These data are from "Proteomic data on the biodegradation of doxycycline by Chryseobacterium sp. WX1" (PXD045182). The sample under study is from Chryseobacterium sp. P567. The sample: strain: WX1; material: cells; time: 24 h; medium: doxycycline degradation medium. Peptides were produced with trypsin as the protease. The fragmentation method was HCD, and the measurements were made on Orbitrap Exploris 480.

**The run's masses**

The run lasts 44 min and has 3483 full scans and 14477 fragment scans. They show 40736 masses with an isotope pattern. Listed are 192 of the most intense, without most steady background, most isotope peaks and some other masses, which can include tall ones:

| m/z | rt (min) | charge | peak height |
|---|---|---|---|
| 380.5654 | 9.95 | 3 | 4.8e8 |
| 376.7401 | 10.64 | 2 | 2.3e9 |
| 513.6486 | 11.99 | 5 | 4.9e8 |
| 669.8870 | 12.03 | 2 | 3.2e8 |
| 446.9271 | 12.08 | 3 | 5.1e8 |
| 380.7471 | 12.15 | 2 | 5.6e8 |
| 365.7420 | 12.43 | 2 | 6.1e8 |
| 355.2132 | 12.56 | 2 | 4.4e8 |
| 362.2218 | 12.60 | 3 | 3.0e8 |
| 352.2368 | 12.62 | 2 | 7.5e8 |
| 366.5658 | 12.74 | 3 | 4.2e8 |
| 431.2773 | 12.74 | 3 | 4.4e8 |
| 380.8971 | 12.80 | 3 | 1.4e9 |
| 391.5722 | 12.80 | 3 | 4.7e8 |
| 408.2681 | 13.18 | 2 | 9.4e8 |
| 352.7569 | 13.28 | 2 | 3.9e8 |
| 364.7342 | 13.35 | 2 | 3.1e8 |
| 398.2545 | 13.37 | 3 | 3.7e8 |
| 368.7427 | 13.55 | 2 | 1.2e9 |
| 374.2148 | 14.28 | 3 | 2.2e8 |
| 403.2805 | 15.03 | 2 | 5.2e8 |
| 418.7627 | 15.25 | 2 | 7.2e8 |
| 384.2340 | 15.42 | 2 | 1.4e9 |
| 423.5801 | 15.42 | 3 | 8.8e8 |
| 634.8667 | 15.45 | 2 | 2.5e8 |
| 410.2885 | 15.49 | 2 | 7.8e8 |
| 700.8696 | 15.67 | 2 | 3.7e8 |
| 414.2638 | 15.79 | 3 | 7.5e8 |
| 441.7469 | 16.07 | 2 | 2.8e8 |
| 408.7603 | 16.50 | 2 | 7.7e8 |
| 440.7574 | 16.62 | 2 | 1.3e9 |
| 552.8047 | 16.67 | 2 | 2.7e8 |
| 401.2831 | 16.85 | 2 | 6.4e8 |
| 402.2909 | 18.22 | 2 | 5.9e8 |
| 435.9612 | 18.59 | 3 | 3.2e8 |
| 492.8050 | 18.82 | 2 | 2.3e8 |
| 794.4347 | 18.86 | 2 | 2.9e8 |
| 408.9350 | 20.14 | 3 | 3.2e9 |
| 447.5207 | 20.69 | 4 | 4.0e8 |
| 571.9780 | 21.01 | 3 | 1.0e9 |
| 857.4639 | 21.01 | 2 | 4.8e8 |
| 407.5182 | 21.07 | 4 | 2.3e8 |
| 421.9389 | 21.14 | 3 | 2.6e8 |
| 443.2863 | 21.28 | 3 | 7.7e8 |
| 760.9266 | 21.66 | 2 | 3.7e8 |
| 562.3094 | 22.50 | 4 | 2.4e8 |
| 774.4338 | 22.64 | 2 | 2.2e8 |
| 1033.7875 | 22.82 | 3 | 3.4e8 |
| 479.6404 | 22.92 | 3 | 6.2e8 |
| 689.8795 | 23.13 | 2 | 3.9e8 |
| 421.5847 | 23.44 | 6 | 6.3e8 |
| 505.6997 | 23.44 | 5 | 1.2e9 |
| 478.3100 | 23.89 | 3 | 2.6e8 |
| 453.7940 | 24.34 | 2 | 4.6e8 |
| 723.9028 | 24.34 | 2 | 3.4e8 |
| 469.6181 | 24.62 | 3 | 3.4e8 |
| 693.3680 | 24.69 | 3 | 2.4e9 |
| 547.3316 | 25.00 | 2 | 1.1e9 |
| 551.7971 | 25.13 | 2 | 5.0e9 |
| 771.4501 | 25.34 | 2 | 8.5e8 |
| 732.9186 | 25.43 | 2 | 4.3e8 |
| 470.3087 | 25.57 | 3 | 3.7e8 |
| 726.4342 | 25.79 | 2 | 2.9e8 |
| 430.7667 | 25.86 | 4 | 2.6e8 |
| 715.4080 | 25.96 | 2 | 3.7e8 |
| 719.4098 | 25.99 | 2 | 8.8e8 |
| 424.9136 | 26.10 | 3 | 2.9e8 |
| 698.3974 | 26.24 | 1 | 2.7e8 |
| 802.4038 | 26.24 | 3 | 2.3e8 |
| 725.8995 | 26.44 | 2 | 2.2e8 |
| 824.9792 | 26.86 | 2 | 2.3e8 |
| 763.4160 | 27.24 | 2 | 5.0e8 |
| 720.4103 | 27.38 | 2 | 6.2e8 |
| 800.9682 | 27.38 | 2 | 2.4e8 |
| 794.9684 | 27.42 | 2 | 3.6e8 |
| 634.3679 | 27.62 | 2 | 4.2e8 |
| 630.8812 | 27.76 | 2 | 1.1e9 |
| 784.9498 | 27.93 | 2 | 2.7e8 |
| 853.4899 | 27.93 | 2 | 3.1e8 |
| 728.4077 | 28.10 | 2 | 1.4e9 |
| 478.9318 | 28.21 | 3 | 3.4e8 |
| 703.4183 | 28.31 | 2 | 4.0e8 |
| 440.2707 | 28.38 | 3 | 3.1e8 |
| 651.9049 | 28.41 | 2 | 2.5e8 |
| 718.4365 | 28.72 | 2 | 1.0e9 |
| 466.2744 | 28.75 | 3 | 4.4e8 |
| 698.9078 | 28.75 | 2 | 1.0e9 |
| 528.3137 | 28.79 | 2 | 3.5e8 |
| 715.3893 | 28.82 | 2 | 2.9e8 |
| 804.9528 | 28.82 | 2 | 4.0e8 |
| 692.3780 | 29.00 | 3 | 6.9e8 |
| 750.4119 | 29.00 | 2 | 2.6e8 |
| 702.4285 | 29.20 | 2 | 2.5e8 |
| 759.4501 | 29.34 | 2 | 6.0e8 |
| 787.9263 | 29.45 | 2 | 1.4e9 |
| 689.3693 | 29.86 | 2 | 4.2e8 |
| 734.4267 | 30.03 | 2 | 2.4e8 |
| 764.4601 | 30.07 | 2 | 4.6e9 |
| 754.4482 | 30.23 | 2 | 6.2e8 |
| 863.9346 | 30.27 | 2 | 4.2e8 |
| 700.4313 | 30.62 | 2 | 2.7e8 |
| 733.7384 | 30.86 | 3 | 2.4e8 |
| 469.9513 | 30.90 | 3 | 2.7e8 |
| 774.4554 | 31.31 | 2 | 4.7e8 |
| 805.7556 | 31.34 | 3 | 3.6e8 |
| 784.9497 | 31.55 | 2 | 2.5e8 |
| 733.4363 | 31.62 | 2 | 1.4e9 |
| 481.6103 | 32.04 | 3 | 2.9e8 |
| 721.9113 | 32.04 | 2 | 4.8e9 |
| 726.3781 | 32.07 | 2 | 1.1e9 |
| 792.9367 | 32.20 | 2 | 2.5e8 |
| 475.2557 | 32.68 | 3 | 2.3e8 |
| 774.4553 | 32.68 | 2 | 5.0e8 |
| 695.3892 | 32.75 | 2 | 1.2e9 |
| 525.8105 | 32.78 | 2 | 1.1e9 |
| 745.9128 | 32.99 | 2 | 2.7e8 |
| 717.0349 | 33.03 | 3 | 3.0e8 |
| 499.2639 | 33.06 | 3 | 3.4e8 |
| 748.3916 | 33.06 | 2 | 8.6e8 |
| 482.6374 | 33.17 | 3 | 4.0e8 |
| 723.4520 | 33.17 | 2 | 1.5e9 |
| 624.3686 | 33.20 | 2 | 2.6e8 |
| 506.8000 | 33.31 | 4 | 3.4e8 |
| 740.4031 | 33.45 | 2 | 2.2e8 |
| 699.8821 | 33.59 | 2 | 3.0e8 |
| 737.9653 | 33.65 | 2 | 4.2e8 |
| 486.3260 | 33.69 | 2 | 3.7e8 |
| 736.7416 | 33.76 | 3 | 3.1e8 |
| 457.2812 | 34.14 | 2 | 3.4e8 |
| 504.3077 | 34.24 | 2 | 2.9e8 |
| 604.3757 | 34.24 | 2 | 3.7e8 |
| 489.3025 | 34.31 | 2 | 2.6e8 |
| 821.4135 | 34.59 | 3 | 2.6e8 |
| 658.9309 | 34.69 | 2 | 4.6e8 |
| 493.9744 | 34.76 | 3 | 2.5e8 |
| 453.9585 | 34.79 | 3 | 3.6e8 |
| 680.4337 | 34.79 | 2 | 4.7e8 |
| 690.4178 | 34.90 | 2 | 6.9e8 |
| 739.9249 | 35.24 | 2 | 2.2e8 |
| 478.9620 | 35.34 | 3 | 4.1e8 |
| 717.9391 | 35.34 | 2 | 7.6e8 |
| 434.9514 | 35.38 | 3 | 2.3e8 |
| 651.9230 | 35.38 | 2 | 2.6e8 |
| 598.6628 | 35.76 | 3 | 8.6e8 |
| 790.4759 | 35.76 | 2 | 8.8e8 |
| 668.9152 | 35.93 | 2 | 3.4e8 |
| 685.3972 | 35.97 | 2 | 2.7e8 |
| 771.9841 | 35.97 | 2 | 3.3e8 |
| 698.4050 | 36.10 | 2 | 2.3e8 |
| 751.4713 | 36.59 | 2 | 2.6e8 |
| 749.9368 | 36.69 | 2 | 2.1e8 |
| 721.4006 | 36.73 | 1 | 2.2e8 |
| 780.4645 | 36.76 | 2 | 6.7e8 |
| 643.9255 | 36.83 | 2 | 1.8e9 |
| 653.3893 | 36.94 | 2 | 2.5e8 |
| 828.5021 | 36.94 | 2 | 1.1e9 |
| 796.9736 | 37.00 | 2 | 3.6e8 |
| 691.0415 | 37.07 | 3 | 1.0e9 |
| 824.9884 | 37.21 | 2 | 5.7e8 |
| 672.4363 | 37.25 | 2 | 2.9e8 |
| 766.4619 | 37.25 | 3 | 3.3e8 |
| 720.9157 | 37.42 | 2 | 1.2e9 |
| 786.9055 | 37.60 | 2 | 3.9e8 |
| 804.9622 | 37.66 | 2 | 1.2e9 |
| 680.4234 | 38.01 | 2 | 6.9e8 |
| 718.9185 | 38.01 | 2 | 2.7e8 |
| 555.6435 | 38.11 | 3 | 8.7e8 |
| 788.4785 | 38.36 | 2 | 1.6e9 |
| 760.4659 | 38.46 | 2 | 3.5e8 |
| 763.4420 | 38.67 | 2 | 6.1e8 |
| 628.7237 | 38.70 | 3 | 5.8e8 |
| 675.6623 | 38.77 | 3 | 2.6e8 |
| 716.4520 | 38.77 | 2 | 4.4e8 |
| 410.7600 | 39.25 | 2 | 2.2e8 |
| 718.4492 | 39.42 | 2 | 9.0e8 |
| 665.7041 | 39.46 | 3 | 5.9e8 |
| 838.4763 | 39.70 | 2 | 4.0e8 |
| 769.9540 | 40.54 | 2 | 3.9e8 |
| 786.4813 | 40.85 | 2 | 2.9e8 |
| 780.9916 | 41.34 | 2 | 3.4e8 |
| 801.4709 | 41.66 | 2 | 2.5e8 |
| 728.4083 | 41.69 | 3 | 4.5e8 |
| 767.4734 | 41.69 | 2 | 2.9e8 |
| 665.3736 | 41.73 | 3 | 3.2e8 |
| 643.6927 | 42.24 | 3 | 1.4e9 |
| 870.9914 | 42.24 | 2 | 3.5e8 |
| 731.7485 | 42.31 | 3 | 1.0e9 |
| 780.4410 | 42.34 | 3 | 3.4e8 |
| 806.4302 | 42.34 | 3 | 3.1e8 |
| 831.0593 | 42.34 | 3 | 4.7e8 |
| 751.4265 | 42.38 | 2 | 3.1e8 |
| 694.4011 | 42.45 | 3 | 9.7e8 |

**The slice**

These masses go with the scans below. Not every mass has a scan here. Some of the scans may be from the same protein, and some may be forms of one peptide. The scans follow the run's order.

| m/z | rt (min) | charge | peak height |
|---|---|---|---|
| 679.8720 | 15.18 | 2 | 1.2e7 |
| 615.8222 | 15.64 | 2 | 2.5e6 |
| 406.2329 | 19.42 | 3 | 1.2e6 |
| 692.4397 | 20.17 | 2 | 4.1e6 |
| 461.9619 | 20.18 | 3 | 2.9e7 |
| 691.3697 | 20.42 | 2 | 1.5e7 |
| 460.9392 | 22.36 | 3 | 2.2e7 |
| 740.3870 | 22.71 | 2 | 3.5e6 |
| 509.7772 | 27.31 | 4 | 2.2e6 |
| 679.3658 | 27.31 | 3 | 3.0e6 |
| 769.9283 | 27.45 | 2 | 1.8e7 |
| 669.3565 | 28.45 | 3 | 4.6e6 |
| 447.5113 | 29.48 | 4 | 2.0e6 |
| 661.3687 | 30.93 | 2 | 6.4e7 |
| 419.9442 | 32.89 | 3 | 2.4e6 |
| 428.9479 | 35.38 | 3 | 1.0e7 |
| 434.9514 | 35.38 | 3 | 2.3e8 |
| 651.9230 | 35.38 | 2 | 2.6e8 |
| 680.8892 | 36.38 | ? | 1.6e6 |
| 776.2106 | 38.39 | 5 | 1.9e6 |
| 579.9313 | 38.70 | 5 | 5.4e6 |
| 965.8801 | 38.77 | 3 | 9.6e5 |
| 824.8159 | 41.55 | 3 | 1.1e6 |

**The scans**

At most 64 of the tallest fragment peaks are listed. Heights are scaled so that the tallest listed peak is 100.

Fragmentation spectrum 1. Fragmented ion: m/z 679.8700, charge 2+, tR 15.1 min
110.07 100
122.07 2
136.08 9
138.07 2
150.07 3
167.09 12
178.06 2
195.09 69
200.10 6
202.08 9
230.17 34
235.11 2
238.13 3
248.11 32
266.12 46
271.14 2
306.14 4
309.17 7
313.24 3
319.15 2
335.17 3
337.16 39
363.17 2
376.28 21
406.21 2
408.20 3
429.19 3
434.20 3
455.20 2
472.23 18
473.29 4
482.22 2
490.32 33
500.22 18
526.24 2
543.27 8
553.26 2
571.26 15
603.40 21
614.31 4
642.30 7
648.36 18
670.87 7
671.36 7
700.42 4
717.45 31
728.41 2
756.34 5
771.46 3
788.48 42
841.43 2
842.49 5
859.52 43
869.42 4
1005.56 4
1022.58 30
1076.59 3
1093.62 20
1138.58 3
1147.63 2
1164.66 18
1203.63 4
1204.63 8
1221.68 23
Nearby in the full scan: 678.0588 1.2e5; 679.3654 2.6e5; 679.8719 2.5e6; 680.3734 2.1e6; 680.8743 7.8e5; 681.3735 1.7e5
Best match: HGAAYAANLNK(tmt) 99%
From: Superoxide dismutase (EG352_16895, A0A1Z3W7F0, Chryseobacterium indologenes)
Identified fragments: 110.07 (imm H) | 136.08 (imm Y) | 167.09 (a2) | 195.09 (b2) | 200.10 (internal GAA) | 230.17 (intact tag) | 235.11 (internal AY) | 238.13 (a3) | 248.11 (b3-H2O) | 266.12 (b3) | 306.14 (internal AAY) | 309.17 (a4) | 319.15 (b4-H2O) | 337.16 (b4) | 363.17 (internal GAAY) | 376.28 (y1) | 472.23 (a5) | 473.29 (y2-NH3) | 482.22 (b5-H2O) | 490.32 (y2) | 500.22 (b5) | 543.27 (a6) | 553.26 (b6-H2O) | 571.26 (b6) | 603.40 (y3) | 614.31 (a7) | 642.30 (b7) | 670.87 (p-H2O++) | 671.36 (p-NH3++) | 700.42 (y4-NH3) | 717.45 (y4) | 756.34 (b8) | 771.46 (y5-NH3) | 788.48 (y5) | 841.43 (a9) | 842.49 (y6-NH3) | 859.52 (y6) | 869.42 (b9) | 1005.56 (y7-NH3) | 1022.58 (y7) | 1076.59 (y8-NH3) | 1093.62 (y8) | 1147.63 (y9-NH3) | 1164.66 (y9) | 1221.68 (y10)

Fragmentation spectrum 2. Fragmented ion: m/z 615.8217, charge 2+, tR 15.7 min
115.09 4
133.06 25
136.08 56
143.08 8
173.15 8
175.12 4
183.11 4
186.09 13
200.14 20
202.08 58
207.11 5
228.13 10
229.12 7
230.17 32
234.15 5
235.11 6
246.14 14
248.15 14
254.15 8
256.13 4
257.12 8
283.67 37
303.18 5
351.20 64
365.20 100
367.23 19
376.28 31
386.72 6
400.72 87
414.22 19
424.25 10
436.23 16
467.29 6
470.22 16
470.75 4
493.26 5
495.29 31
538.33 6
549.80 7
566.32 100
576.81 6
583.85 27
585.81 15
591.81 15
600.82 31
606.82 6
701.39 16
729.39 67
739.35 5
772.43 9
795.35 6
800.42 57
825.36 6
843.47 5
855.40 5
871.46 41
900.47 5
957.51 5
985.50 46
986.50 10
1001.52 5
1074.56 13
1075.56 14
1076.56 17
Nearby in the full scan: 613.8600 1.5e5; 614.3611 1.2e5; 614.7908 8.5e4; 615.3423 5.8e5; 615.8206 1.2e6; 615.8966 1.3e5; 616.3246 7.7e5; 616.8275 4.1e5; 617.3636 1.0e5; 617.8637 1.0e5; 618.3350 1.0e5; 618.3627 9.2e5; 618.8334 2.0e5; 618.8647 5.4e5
Best match: (tmt)-HGAAYAANLN 90%
From: Superoxide dismutase (EG352_16895, A0A1Z3W7F0, Chryseobacterium indologenes)
Identified fragments: 115.09 (internal AA-CO) | 133.06 (y1) | 136.08 (imm Y) | 143.08 (internal AA) | 186.09 (internal AN) | 207.11 (internal AY-CO) | 228.13 (y2-H2O) | 229.12 (y2-NH3) | 230.17 (intact tag) | 235.11 (internal AY) | 246.14 (y2) | 257.12 (internal AAN) | 365.20 (b5++) | 367.23 (b1) | 400.72 (b6++) | 424.25 (b2) | 436.23 (b7++) | 467.29 (a3) | 493.26 (b8++) | 495.29 (b3) | 538.33 (a4) | 549.80 (b9++) | 566.32 (b4) | 606.82 (p-H2O++) | 701.39 (a5) | 729.39 (b5) | 772.43 (a6) | 800.42 (b6) | 843.47 (a7) | 871.46 (b7) | 957.51 (a8) | 985.50 (b8)

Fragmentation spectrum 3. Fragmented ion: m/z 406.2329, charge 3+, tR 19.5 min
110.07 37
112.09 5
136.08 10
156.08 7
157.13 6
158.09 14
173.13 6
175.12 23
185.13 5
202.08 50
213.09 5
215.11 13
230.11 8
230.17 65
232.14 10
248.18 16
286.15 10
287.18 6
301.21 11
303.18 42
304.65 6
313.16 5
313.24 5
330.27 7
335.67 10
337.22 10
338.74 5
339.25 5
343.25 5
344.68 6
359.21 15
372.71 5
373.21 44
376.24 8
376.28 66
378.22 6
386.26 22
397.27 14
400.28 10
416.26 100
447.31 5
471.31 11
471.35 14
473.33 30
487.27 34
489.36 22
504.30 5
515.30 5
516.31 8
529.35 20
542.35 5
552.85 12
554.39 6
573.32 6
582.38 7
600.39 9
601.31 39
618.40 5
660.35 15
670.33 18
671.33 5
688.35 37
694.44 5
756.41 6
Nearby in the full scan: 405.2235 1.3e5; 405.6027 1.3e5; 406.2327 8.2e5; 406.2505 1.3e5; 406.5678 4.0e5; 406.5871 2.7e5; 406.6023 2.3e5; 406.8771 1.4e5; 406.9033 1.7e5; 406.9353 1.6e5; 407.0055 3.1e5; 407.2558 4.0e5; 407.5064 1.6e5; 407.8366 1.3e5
Best match: (tmt)-EQNSILAGR 99%
From: TraR/DksA family transcriptional regulator (EG352_13465, A0A1Z3W5J0, Chryseobacterium indologenes)
Identified fragments: 112.09 (imm R-NH3) | 158.09 (y1-NH3) | 175.12 (y1) | 215.11 (y2-NH3) | 230.17 (intact tag) | 232.14 (y2) | 286.15 (y3-NH3) | 303.18 (y3) | 359.21 (b1) | 416.26 (y4) | 487.27 (b2) | 529.35 (y5) | 573.32 (a3) | 601.31 (b3) | 660.35 (a4) | 670.33 (b4-H2O) | 688.35 (b4)

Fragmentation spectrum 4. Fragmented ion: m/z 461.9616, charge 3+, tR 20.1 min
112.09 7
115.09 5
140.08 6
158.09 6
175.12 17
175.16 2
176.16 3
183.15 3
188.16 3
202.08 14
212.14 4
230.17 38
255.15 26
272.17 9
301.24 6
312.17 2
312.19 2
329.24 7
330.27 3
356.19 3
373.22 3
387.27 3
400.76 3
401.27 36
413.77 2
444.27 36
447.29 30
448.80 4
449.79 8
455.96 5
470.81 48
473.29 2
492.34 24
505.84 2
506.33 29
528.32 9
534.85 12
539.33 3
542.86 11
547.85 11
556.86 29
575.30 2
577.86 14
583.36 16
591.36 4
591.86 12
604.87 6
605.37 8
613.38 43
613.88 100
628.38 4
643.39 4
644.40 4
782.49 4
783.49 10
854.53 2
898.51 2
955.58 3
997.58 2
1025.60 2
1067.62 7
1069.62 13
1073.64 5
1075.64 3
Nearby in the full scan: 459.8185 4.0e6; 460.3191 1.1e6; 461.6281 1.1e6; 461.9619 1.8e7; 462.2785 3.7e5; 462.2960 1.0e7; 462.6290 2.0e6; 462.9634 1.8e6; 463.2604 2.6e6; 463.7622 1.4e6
Best match: (tmt)-VDK(tmt)PLTPR 99%
From: Pseudouridine synthase (rluF, A0AAD0YZJ3, Chryseobacterium indologenes)
Identified fragments: 112.09 (imm R-NH3) | 158.09 (y1-NH3) | 175.12 (y1) | 230.17 (intact tag) | 255.15 (y2-NH3) | 272.17 (y2) | 301.24 (a1) | 312.19 (internal PLT) | 329.24 (b1) | 356.19 (y3-NH3) | 373.22 (y3) | 401.27 (b3++) | 444.27 (b2) | 449.79 (b4++) | 455.96 (p-H2O+++) | 470.81 (y6++) | 473.29 (internal DK(tmt)) | 506.33 (b5++) | 528.32 (y7++) | 547.85 (b6-H2O++) | 556.86 (b6++) | 583.36 (y5)

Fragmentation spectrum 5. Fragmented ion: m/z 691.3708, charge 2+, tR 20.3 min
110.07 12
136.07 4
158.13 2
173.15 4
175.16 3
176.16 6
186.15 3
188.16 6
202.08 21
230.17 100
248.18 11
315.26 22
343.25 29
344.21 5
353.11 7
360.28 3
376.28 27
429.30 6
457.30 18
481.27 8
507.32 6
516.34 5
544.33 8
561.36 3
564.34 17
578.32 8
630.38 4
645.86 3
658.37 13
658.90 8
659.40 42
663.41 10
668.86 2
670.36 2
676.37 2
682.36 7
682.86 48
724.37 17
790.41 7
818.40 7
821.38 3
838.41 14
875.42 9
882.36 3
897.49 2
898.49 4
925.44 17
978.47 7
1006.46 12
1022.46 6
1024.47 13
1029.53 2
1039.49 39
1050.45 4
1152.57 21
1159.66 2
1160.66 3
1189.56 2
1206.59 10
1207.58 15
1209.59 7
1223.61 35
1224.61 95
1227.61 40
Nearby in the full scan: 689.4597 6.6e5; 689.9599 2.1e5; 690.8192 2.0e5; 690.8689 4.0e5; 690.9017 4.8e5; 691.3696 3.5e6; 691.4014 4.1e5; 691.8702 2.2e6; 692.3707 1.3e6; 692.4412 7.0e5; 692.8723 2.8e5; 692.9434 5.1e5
Best match: (tmt)-LNSNC(cam)GMK(tmt) 99%
From: Carboxypeptidase Q (EU348_21250, A0A411DT47, Chryseobacterium indologenes)
Identified fragments: 230.17 (intact tag) | 315.26 (a1) | 343.25 (b1) | 376.28 (y1) | 429.30 (a2) | 457.30 (b2) | 507.32 (y2) | 516.34 (a3) | 544.33 (b3) | 564.34 (y3) | 630.38 (a4) | 658.37 (b4) | 682.36 (p-H2O++) | 682.86 (p-NH3++) | 724.37 (y4) | 790.41 (a5) | 818.40 (b5) | 821.38 (y5-NH3) | 838.41 (y5) | 875.42 (b6) | 925.44 (y6) | 978.47 (a7) | 1006.46 (b7) | 1022.46 (y7-NH3) | 1039.49 (y7)

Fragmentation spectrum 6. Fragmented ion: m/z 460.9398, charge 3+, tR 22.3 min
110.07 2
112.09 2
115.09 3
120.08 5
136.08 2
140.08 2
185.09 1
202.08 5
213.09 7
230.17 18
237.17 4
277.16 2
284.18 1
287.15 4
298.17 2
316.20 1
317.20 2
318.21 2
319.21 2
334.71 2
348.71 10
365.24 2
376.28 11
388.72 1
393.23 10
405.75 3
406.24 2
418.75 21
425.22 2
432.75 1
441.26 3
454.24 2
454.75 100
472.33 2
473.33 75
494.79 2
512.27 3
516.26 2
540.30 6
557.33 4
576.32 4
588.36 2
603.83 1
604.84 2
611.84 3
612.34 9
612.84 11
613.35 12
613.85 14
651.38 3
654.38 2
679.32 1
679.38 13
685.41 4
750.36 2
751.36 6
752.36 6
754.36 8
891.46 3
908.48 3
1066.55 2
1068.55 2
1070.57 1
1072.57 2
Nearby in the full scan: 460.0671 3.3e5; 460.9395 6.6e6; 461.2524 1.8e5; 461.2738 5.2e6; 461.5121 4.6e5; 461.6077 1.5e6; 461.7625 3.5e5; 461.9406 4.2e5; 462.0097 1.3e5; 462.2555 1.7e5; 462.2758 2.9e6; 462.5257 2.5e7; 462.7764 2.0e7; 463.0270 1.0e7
Best match: (tmt)-YFRPDPK(tmt) 99%
From: Aromatic hydrocarbon degradation protein (EU348_18180, A0A411DRN1, Chryseobacterium indologenes)
Identified fragments: 112.09 (imm R-NH3) | 120.08 (imm F) | 136.08 (imm Y) | 185.09 (internal PD-CO) | 213.09 (internal PD) | 230.17 (intact tag) | 237.17 (y2++) | 348.71 (b3++) | 365.24 (a1) | 376.28 (y1) | 388.72 (b4-NH3++) | 393.23 (b1) | 454.75 (b5++) | 473.33 (y2) | 494.79 (y6++) | 516.26 (internal FRPD) | 540.30 (b2) | 588.36 (y3) | 679.38 (b3-NH3) | 685.41 (y4) | 891.46 (b5-NH3) | 908.48 (b5)

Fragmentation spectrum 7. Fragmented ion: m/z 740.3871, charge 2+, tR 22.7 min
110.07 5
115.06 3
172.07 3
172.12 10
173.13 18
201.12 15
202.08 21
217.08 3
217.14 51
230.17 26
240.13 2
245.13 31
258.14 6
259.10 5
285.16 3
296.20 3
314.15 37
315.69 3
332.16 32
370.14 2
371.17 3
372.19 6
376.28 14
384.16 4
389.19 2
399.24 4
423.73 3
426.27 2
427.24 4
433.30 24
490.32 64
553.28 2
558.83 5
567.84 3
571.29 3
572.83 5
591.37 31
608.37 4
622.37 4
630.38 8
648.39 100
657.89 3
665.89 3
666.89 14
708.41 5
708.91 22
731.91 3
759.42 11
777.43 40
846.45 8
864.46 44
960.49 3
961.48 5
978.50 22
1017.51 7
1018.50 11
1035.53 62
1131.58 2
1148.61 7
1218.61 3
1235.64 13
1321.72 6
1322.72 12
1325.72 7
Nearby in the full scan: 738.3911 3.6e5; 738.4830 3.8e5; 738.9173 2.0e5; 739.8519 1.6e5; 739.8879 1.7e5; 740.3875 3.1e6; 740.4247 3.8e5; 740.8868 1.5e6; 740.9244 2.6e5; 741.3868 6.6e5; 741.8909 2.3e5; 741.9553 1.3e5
Best match: MLSLGNSEGTGGK(tmt) 99%
From: Carboxypeptidase Q (EU348_21250, A0A411DT47, Chryseobacterium indologenes)
Identified fragments: 172.07 (internal GN) | 173.13 (internal LS-CO) | 201.12 (internal LS) | 217.08 (internal SE) | 217.14 (a2) | 230.17 (intact tag) | 240.13 (internal SLG-H2O) | 245.13 (b2) | 258.14 (internal SLG) | 259.10 (internal GNS) | 285.16 (internal LGN) | 314.15 (b3-H2O) | 332.16 (b3) | 372.19 (internal SLGN) | 376.28 (y1) | 423.73 (y7-H2O++) | 427.24 (b4-H2O) | 433.30 (y2) | 490.32 (y3) | 591.37 (y4) | 630.38 (y5-H2O) | 648.39 (y5) | 759.42 (y6-H2O) | 777.43 (y6) | 846.45 (y7-H2O) | 864.46 (y7) | 960.49 (y8-H2O) | 961.48 (y8-NH3) | 978.50 (y8) | 1017.51 (y9-H2O) | 1018.50 (y9-NH3) | 1035.53 (y9) | 1131.58 (y10-NH3) | 1148.61 (y10) | 1218.61 (y11-NH3) | 1235.64 (y11)

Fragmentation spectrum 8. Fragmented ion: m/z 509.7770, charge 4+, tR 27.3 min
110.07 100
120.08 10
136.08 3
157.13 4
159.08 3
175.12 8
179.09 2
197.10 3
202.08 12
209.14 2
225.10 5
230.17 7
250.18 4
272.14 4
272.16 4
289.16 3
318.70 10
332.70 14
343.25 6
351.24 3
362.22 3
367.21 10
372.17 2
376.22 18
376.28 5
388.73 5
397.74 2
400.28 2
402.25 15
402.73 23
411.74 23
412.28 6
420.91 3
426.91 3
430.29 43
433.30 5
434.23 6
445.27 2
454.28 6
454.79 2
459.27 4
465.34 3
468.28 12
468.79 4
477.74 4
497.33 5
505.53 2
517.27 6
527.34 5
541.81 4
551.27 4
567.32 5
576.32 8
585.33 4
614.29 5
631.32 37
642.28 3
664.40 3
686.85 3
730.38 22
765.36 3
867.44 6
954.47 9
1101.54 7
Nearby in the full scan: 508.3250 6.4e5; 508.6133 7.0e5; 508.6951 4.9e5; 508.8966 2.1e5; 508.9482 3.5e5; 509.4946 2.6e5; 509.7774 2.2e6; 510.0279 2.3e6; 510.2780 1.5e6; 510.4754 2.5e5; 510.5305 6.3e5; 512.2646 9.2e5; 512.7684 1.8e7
Best match: (tmt)-LSPHSAIFSHVNDINR 99%
From: NAD(P)/FAD-dependent oxidoreductase (EU348_12960, A0A411DNY6, Chryseobacterium indologenes)
Identified fragments: 110.07 (imm H) | 120.08 (imm F) | 159.08 (internal SA) | 175.12 (y1) | 197.10 (internal HS-CO) | 225.10 (internal HS) | 230.17 (intact tag) | 272.14 (y2-NH3) | 272.16 (internal SAI) | 289.16 (y2) | 332.70 (b4++) | 343.25 (b1) | 367.21 (b5-H2O++) | 372.17 (internal FSH) | 376.22 (b5++) | 402.25 (y3) | 402.73 (b6-H2O++) | 411.74 (b6++) | 412.28 (b2-H2O) | 430.29 (b2) | 434.23 (y7++) | 459.27 (b7-H2O++) | 468.28 (b7++) | 477.74 (y8++) | 505.53 (p-NH3++++) | 517.27 (y4) | 527.34 (b3) | 541.81 (b8++) | 551.27 (y9++) | 576.32 (b9-H2O++) | 585.33 (b9++) | 614.29 (y5-NH3) | 631.32 (y5) | 664.40 (b4) | 686.85 (y12++) | 730.38 (y6) | 867.44 (y7) | 954.47 (y8) | 1101.54 (y9)

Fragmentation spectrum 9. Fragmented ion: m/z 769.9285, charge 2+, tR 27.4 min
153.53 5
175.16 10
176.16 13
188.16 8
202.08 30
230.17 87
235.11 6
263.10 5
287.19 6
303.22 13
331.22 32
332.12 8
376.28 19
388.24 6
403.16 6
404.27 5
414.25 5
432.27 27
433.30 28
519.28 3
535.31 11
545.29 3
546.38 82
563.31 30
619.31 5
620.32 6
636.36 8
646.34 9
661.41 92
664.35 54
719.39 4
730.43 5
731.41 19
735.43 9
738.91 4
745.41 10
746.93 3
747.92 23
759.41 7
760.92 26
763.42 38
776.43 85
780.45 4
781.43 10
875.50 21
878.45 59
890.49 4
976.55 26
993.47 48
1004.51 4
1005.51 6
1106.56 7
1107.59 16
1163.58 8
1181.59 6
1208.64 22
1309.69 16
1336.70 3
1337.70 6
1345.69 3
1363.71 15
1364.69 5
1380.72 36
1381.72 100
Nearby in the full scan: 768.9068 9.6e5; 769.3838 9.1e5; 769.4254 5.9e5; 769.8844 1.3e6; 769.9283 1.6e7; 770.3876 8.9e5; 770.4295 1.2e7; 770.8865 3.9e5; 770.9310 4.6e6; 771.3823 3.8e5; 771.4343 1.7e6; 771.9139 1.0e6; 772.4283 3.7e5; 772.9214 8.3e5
Best match: (tmt)-VVTSM(ox)DDIGK(tmt) 95%
From: Metallo-peptidase family M12B Reprolysin-like (CRDW_08210, A0ABN7CAW0, Chryseobacterium gambrini)
Identified fragments: 230.17 (intact tag) | 376.28 (y1) | 433.30 (y2) | 546.38 (y3) | 661.41 (y4) | 735.43 (a5) | 745.41 (b5-H2O) | 759.41 (y5-NH3) | 760.92 (p-H2O++) | 763.42 (b5) | 776.43 (y5) | 878.45 (b6) | 993.47 (b7) | 1106.56 (b8) | 1163.58 (b9)

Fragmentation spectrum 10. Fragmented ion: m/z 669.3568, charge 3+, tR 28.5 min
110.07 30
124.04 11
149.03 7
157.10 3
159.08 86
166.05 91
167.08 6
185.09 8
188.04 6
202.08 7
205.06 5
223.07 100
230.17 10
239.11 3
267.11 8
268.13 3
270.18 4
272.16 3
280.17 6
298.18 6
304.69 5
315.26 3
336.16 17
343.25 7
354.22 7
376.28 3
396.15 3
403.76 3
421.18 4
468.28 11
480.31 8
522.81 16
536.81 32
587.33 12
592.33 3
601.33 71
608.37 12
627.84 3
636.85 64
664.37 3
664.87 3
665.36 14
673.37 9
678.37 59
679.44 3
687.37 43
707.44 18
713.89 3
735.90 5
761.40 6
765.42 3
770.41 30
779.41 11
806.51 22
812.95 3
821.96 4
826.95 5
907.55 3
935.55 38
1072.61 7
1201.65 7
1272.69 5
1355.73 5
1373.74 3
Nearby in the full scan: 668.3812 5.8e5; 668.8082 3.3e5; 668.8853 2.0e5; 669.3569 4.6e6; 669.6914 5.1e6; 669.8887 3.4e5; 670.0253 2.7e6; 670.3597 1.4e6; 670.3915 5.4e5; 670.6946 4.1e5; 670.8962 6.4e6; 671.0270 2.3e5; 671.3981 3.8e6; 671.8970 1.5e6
Best match: (tmt)-LHQVVEHEATPSILGM(ox) 99%
From: Large ribosomal subunit protein uL30 (rpmD, A0A1Z3W866, Chryseobacterium indologenes)
Identified fragments: 110.07 (imm H) | 157.10 (internal PS-CO) | 159.08 (y2-CH4SO) | 166.05 (y1) | 167.08 (internal PS-H2O) | 185.09 (internal PS) | 205.06 (y2-H2O) | 223.07 (y2) | 230.17 (intact tag) | 239.11 (internal EH-CO) | 267.11 (internal EH) | 272.16 (y3-CH4SO) | 280.17 (internal PSI-H2O) | 298.18 (internal PSI) | 304.69 (b3++) | 315.26 (a1) | 336.16 (y3) | 343.25 (b1) | 354.22 (b4++) | 396.15 (internal EHE) | 403.76 (b5++) | 468.28 (b6++) | 480.31 (b2) | 536.81 (b7++) | 592.33 (b8-H2O++) | 601.33 (b8++) | 608.37 (b3) | 627.84 (b9-H2O++) | 636.85 (b9++) | 678.37 (b10-H2O++) | 679.44 (a4) | 687.37 (b10++) | 707.44 (b4) | 735.90 (b11++) | 770.41 (b12-H2O++) | 779.41 (b12++) | 806.51 (b5) | 826.95 (b13-H2O++) | 907.55 (a6) | 935.55 (b6) | 1072.61 (b7) | 1201.65 (b8) | 1272.69 (b9) | 1355.73 (b10-H2O) | 1373.74 (b10)

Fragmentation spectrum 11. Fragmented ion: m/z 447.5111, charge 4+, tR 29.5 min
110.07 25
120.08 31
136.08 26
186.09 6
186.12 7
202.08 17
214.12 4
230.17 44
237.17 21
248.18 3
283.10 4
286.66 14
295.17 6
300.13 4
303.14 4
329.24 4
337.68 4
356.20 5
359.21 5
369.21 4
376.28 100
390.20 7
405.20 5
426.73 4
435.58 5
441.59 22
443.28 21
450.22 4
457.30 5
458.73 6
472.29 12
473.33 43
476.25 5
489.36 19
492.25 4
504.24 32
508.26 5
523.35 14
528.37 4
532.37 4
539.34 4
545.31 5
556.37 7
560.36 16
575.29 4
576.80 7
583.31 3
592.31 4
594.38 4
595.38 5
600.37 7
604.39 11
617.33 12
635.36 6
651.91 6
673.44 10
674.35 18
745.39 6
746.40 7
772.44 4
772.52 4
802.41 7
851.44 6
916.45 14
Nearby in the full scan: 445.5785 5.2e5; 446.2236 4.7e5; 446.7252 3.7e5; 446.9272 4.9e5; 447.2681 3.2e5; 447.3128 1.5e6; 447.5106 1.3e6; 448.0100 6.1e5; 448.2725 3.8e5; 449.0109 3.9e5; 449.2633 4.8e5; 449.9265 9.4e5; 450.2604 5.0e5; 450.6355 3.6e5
Best match: (tmt)-C(cam)NIGQNVVISPK(tmt) 99%
From: N-acetyltransferase (EU348_05085, A0A411DJQ1, Chryseobacterium indologenes)
Identified fragments: 230.17 (intact tag) | 237.17 (y2++) | 300.13 (internal GQN) | 376.28 (y1) | 390.20 (b1) | 473.33 (y2) | 476.25 (a2) | 504.24 (b2) | 560.36 (y3) | 617.33 (b3) | 673.44 (y4) | 674.35 (b4) | 772.52 (y5) | 802.41 (b5) | 916.45 (b6)

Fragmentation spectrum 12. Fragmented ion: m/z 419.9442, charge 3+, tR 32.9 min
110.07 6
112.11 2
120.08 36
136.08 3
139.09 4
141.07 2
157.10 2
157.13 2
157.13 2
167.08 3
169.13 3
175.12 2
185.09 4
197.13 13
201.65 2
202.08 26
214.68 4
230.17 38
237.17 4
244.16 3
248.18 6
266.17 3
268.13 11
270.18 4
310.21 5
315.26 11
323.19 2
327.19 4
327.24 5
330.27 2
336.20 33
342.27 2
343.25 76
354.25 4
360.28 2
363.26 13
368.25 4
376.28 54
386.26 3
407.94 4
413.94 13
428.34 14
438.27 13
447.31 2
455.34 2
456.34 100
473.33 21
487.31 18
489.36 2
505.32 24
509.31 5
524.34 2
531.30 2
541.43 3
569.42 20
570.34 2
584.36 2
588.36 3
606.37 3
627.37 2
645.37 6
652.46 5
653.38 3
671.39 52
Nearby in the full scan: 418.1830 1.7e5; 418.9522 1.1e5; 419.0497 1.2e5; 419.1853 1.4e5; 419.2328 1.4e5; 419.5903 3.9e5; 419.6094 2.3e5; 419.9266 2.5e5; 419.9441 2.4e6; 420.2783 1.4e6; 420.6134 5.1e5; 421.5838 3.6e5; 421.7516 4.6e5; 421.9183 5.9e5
Best match: no reliable match

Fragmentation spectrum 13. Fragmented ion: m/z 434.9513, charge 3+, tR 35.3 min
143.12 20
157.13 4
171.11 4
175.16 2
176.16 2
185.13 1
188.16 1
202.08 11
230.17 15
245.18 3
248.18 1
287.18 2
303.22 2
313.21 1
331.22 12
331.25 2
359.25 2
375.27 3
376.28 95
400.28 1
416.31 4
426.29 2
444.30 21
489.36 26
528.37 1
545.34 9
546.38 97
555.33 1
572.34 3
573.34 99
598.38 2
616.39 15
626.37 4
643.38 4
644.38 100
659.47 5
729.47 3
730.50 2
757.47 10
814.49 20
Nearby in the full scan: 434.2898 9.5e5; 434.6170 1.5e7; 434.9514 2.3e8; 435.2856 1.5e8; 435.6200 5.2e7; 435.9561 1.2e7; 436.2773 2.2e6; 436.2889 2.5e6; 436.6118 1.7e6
Best match: (tmt)-TLEALGLK(tmt) 99%
From: Large ribosomal subunit protein uL30 (rpmD, A0A1Z3W866, Chryseobacterium indologenes)
Identified fragments: 143.12 (internal LG-CO) | 157.13 (internal AL-CO) | 171.11 (internal LG) | 185.13 (internal AL) | 230.17 (intact tag) | 245.18 (y2++) | 303.22 (a1) | 331.22 (b1) | 359.25 (y1-NH3) | 376.28 (y1) | 416.31 (a2) | 426.29 (b2-H2O) | 444.30 (b2) | 489.36 (y2) | 528.37 (y3-H2O) | 545.34 (a3) | 546.38 (y3) | 555.33 (b3-H2O) | 573.34 (b3) | 616.39 (a4) | 626.37 (b4-H2O) | 644.38 (b4) | 659.47 (y4) | 729.47 (a5) | 730.50 (y5) | 757.47 (b5) | 814.49 (b6)

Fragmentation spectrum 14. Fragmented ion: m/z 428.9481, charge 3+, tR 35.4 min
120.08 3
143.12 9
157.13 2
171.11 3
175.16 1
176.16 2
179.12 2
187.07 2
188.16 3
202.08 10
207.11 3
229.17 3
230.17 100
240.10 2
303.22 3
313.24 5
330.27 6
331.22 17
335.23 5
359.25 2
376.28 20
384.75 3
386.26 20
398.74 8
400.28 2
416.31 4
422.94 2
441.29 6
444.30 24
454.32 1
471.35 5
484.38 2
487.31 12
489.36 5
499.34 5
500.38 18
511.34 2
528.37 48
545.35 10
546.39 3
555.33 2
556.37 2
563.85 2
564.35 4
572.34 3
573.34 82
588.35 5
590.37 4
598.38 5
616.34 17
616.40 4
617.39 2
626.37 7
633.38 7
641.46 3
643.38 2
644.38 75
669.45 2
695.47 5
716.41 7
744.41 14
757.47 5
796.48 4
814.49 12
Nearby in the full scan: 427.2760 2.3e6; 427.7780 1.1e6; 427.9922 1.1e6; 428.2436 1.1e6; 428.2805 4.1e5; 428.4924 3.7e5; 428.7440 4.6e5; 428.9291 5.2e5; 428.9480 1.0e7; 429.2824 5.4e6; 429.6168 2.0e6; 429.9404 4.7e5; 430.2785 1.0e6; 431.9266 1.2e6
Best match: no peptide assigned

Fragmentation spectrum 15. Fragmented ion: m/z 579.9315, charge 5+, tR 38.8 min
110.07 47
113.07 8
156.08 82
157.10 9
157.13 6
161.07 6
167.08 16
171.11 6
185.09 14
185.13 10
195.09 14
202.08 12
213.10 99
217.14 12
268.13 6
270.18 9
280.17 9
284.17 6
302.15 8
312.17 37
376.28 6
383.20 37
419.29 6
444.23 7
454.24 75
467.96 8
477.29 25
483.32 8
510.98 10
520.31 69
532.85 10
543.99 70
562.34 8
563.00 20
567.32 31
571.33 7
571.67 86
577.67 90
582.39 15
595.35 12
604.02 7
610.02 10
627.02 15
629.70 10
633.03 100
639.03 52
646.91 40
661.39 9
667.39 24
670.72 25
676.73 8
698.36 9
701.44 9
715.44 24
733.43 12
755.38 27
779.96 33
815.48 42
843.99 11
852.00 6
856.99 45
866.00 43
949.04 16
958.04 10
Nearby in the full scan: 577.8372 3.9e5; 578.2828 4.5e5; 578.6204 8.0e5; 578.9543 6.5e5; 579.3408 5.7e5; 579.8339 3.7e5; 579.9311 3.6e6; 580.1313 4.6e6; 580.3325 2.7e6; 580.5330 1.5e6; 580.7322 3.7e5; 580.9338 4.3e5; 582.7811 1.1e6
Best match: (tmt)-K(tmt)LHQVVEHEATPSILGMIAAVGH 99%
From: Large ribosomal subunit protein uL30 (rpmD, A0A1Z3W866, Chryseobacterium indologenes)
Identified fragments: 110.07 (imm H) | 156.08 (y1) | 157.10 (internal VG) | 157.13 (internal IA-CO) | 167.08 (internal PS-H2O) | 171.11 (internal LG) | 185.09 (internal PS) | 185.13 (internal IA) | 195.09 (y2-H2O) | 213.10 (y2) | 284.17 (y6++) | 302.15 (internal LGM) | 312.17 (y3) | 383.20 (y4) | 419.29 (b3++) | 454.24 (y5) | 477.29 (b8+++) | 483.32 (b4++) | 520.31 (b9+++) | 532.85 (b5++) | 543.99 (b10+++) | 567.32 (y6) | 577.67 (b11+++) | 582.39 (b6++) | 610.02 (b12+++) | 639.03 (b13+++) | 646.91 (b7++) | 676.73 (b14+++) | 698.36 (y7) | 715.44 (b8++) | 733.43 (b16+++) | 755.38 (y8) | 779.96 (b9++) | 815.48 (b10++) | 856.99 (b11-H2O++) | 866.00 (b11++) | 949.04 (b13-H2O++) | 958.04 (b13++)

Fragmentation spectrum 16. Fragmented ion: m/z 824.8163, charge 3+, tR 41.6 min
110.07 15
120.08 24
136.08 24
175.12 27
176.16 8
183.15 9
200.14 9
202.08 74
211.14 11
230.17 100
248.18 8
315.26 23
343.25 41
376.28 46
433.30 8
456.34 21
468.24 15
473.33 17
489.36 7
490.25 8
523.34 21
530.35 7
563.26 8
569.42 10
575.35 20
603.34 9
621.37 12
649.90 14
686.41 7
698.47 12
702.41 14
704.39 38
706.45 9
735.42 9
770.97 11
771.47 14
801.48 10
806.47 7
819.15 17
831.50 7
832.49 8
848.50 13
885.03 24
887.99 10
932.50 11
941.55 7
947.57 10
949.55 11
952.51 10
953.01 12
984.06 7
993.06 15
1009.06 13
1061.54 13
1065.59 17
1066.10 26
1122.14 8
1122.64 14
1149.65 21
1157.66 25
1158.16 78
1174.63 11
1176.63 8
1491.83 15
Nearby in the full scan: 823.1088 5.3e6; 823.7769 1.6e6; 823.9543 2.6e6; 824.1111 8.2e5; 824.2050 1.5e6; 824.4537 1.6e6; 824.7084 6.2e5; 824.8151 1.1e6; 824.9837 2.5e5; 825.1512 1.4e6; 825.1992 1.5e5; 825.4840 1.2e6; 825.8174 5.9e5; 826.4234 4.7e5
Best match: (tmt)-IIIENEK(tmt)IELDESLLSR 99%
From: Aromatic amino acid lyase (EU348_12955, A0A411DNT8, Chryseobacterium indologenes)
Identified fragments: 175.12 (y1) | 230.17 (intact tag) | 315.26 (a1) | 343.25 (b1) | 456.34 (b2) | 569.42 (b3) | 575.35 (y5) | 649.90 (b7++) | 698.47 (b4) | 704.39 (y6) | 706.45 (b8++) | 770.97 (b9++) | 771.47 (b9++ isotope) | 819.15 (p-NH3+++) | 885.03 (b11++) | 887.99 (y13++) | 932.50 (y8) | 941.55 (b6) | 949.55 (b12++) | 952.51 (y14++) | 953.01 (y14++ isotope) | 984.06 (b13-H2O++) | 993.06 (b13++) | 1009.06 (y15++) | 1061.54 (y9) | 1065.59 (y16++) | 1066.10 (y16++ isotope) | 1149.65 (b16++) | 1174.63 (y10)

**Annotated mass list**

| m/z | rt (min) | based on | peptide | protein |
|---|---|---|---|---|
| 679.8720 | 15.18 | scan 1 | HGAAYAANLNK(tmt) | Superoxide dismutase (A0A1Z3W7F0) |
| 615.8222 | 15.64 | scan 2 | (tmt)-HGAAYAANLN | Superoxide dismutase (A0A1Z3W7F0) |
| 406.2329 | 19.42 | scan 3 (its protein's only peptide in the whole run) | (tmt)-EQNSILAGR | TraR/DksA family transcriptional regulator (A0A1Z3W5J0) (rests on one peptide) |
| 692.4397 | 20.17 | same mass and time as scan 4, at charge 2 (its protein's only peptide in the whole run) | (tmt)-VDK(tmt)PLTPR | rluF (rests on one peptide) |
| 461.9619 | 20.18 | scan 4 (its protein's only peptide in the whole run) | (tmt)-VDK(tmt)PLTPR | rluF (rests on one peptide) |
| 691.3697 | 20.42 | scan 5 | (tmt)-LNSNC(cam)GMK(tmt) | Carboxypeptidase Q (A0A411DT47) |
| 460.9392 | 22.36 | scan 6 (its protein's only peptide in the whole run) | (tmt)-YFRPDPK(tmt) | Aromatic hydrocarbon degradation protein (A0A411DRN1) (rests on one peptide) |
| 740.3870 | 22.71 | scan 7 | MLSLGNSEGTGGK(tmt) | Carboxypeptidase Q (A0A411DT47) |
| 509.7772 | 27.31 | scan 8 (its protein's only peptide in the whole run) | (tmt)-LSPHSAIFSHVNDINR | NAD(P)/FAD-dependent oxidoreductase (A0A411DNY6) (rests on one peptide) |
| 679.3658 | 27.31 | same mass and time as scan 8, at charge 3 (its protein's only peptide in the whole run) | (tmt)-LSPHSAIFSHVNDINR | NAD(P)/FAD-dependent oxidoreductase (A0A411DNY6) (rests on one peptide) |
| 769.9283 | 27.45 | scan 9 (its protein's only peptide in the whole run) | (tmt)-VVTSM(ox)DDIGK(tmt) | Metallo-peptidase family M12B Reprolysin-like (A0ABN7CAW0) (rests on one peptide) |
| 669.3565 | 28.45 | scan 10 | (tmt)-LHQVVEHEATPSILGM(ox) | rpmD |
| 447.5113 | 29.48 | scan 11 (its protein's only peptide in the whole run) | (tmt)-C(cam)NIGQNVVISPK(tmt) | N-acetyltransferase (A0A411DJQ1) (rests on one peptide) |
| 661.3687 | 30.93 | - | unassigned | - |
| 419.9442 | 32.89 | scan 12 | unassigned | - |
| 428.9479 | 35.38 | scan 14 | unassigned | - |
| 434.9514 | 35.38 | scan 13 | (tmt)-TLEALGLK(tmt) | rpmD |
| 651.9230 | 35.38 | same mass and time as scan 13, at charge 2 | (tmt)-TLEALGLK(tmt) | rpmD |
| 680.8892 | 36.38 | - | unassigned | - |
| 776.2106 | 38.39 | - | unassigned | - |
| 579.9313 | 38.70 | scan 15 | (tmt)-K(tmt)LHQVVEHEATPSILGMIAAVGH | rpmD |
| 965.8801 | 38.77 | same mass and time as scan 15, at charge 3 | (tmt)-K(tmt)LHQVVEHEATPSILGMIAAVGH | rpmD |
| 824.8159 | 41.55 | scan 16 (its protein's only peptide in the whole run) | (tmt)-IIIENEK(tmt)IELDESLLSR | Aromatic amino acid lyase (A0A411DNT8) (rests on one peptide) |

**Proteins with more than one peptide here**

- Scans 1 and 2: 2 peptides of Superoxide dismutase (EG352_16895, A0A1Z3W7F0, Chryseobacterium indologenes). These scans cover residues 50-60 of its 224 residues.
- Scans 5 and 7: 2 peptides of Carboxypeptidase Q (EU348_21250, A0A411DT47, Chryseobacterium indologenes). These scans cover residues 111-123 and 243-250 of its 452 residues.
- Scans 10, 13 and 15: 3 peptides of Large ribosomal subunit protein uL30 (rpmD, A0A1Z3W866, Chryseobacterium indologenes). These scans cover residues 22-52 of its 58 residues.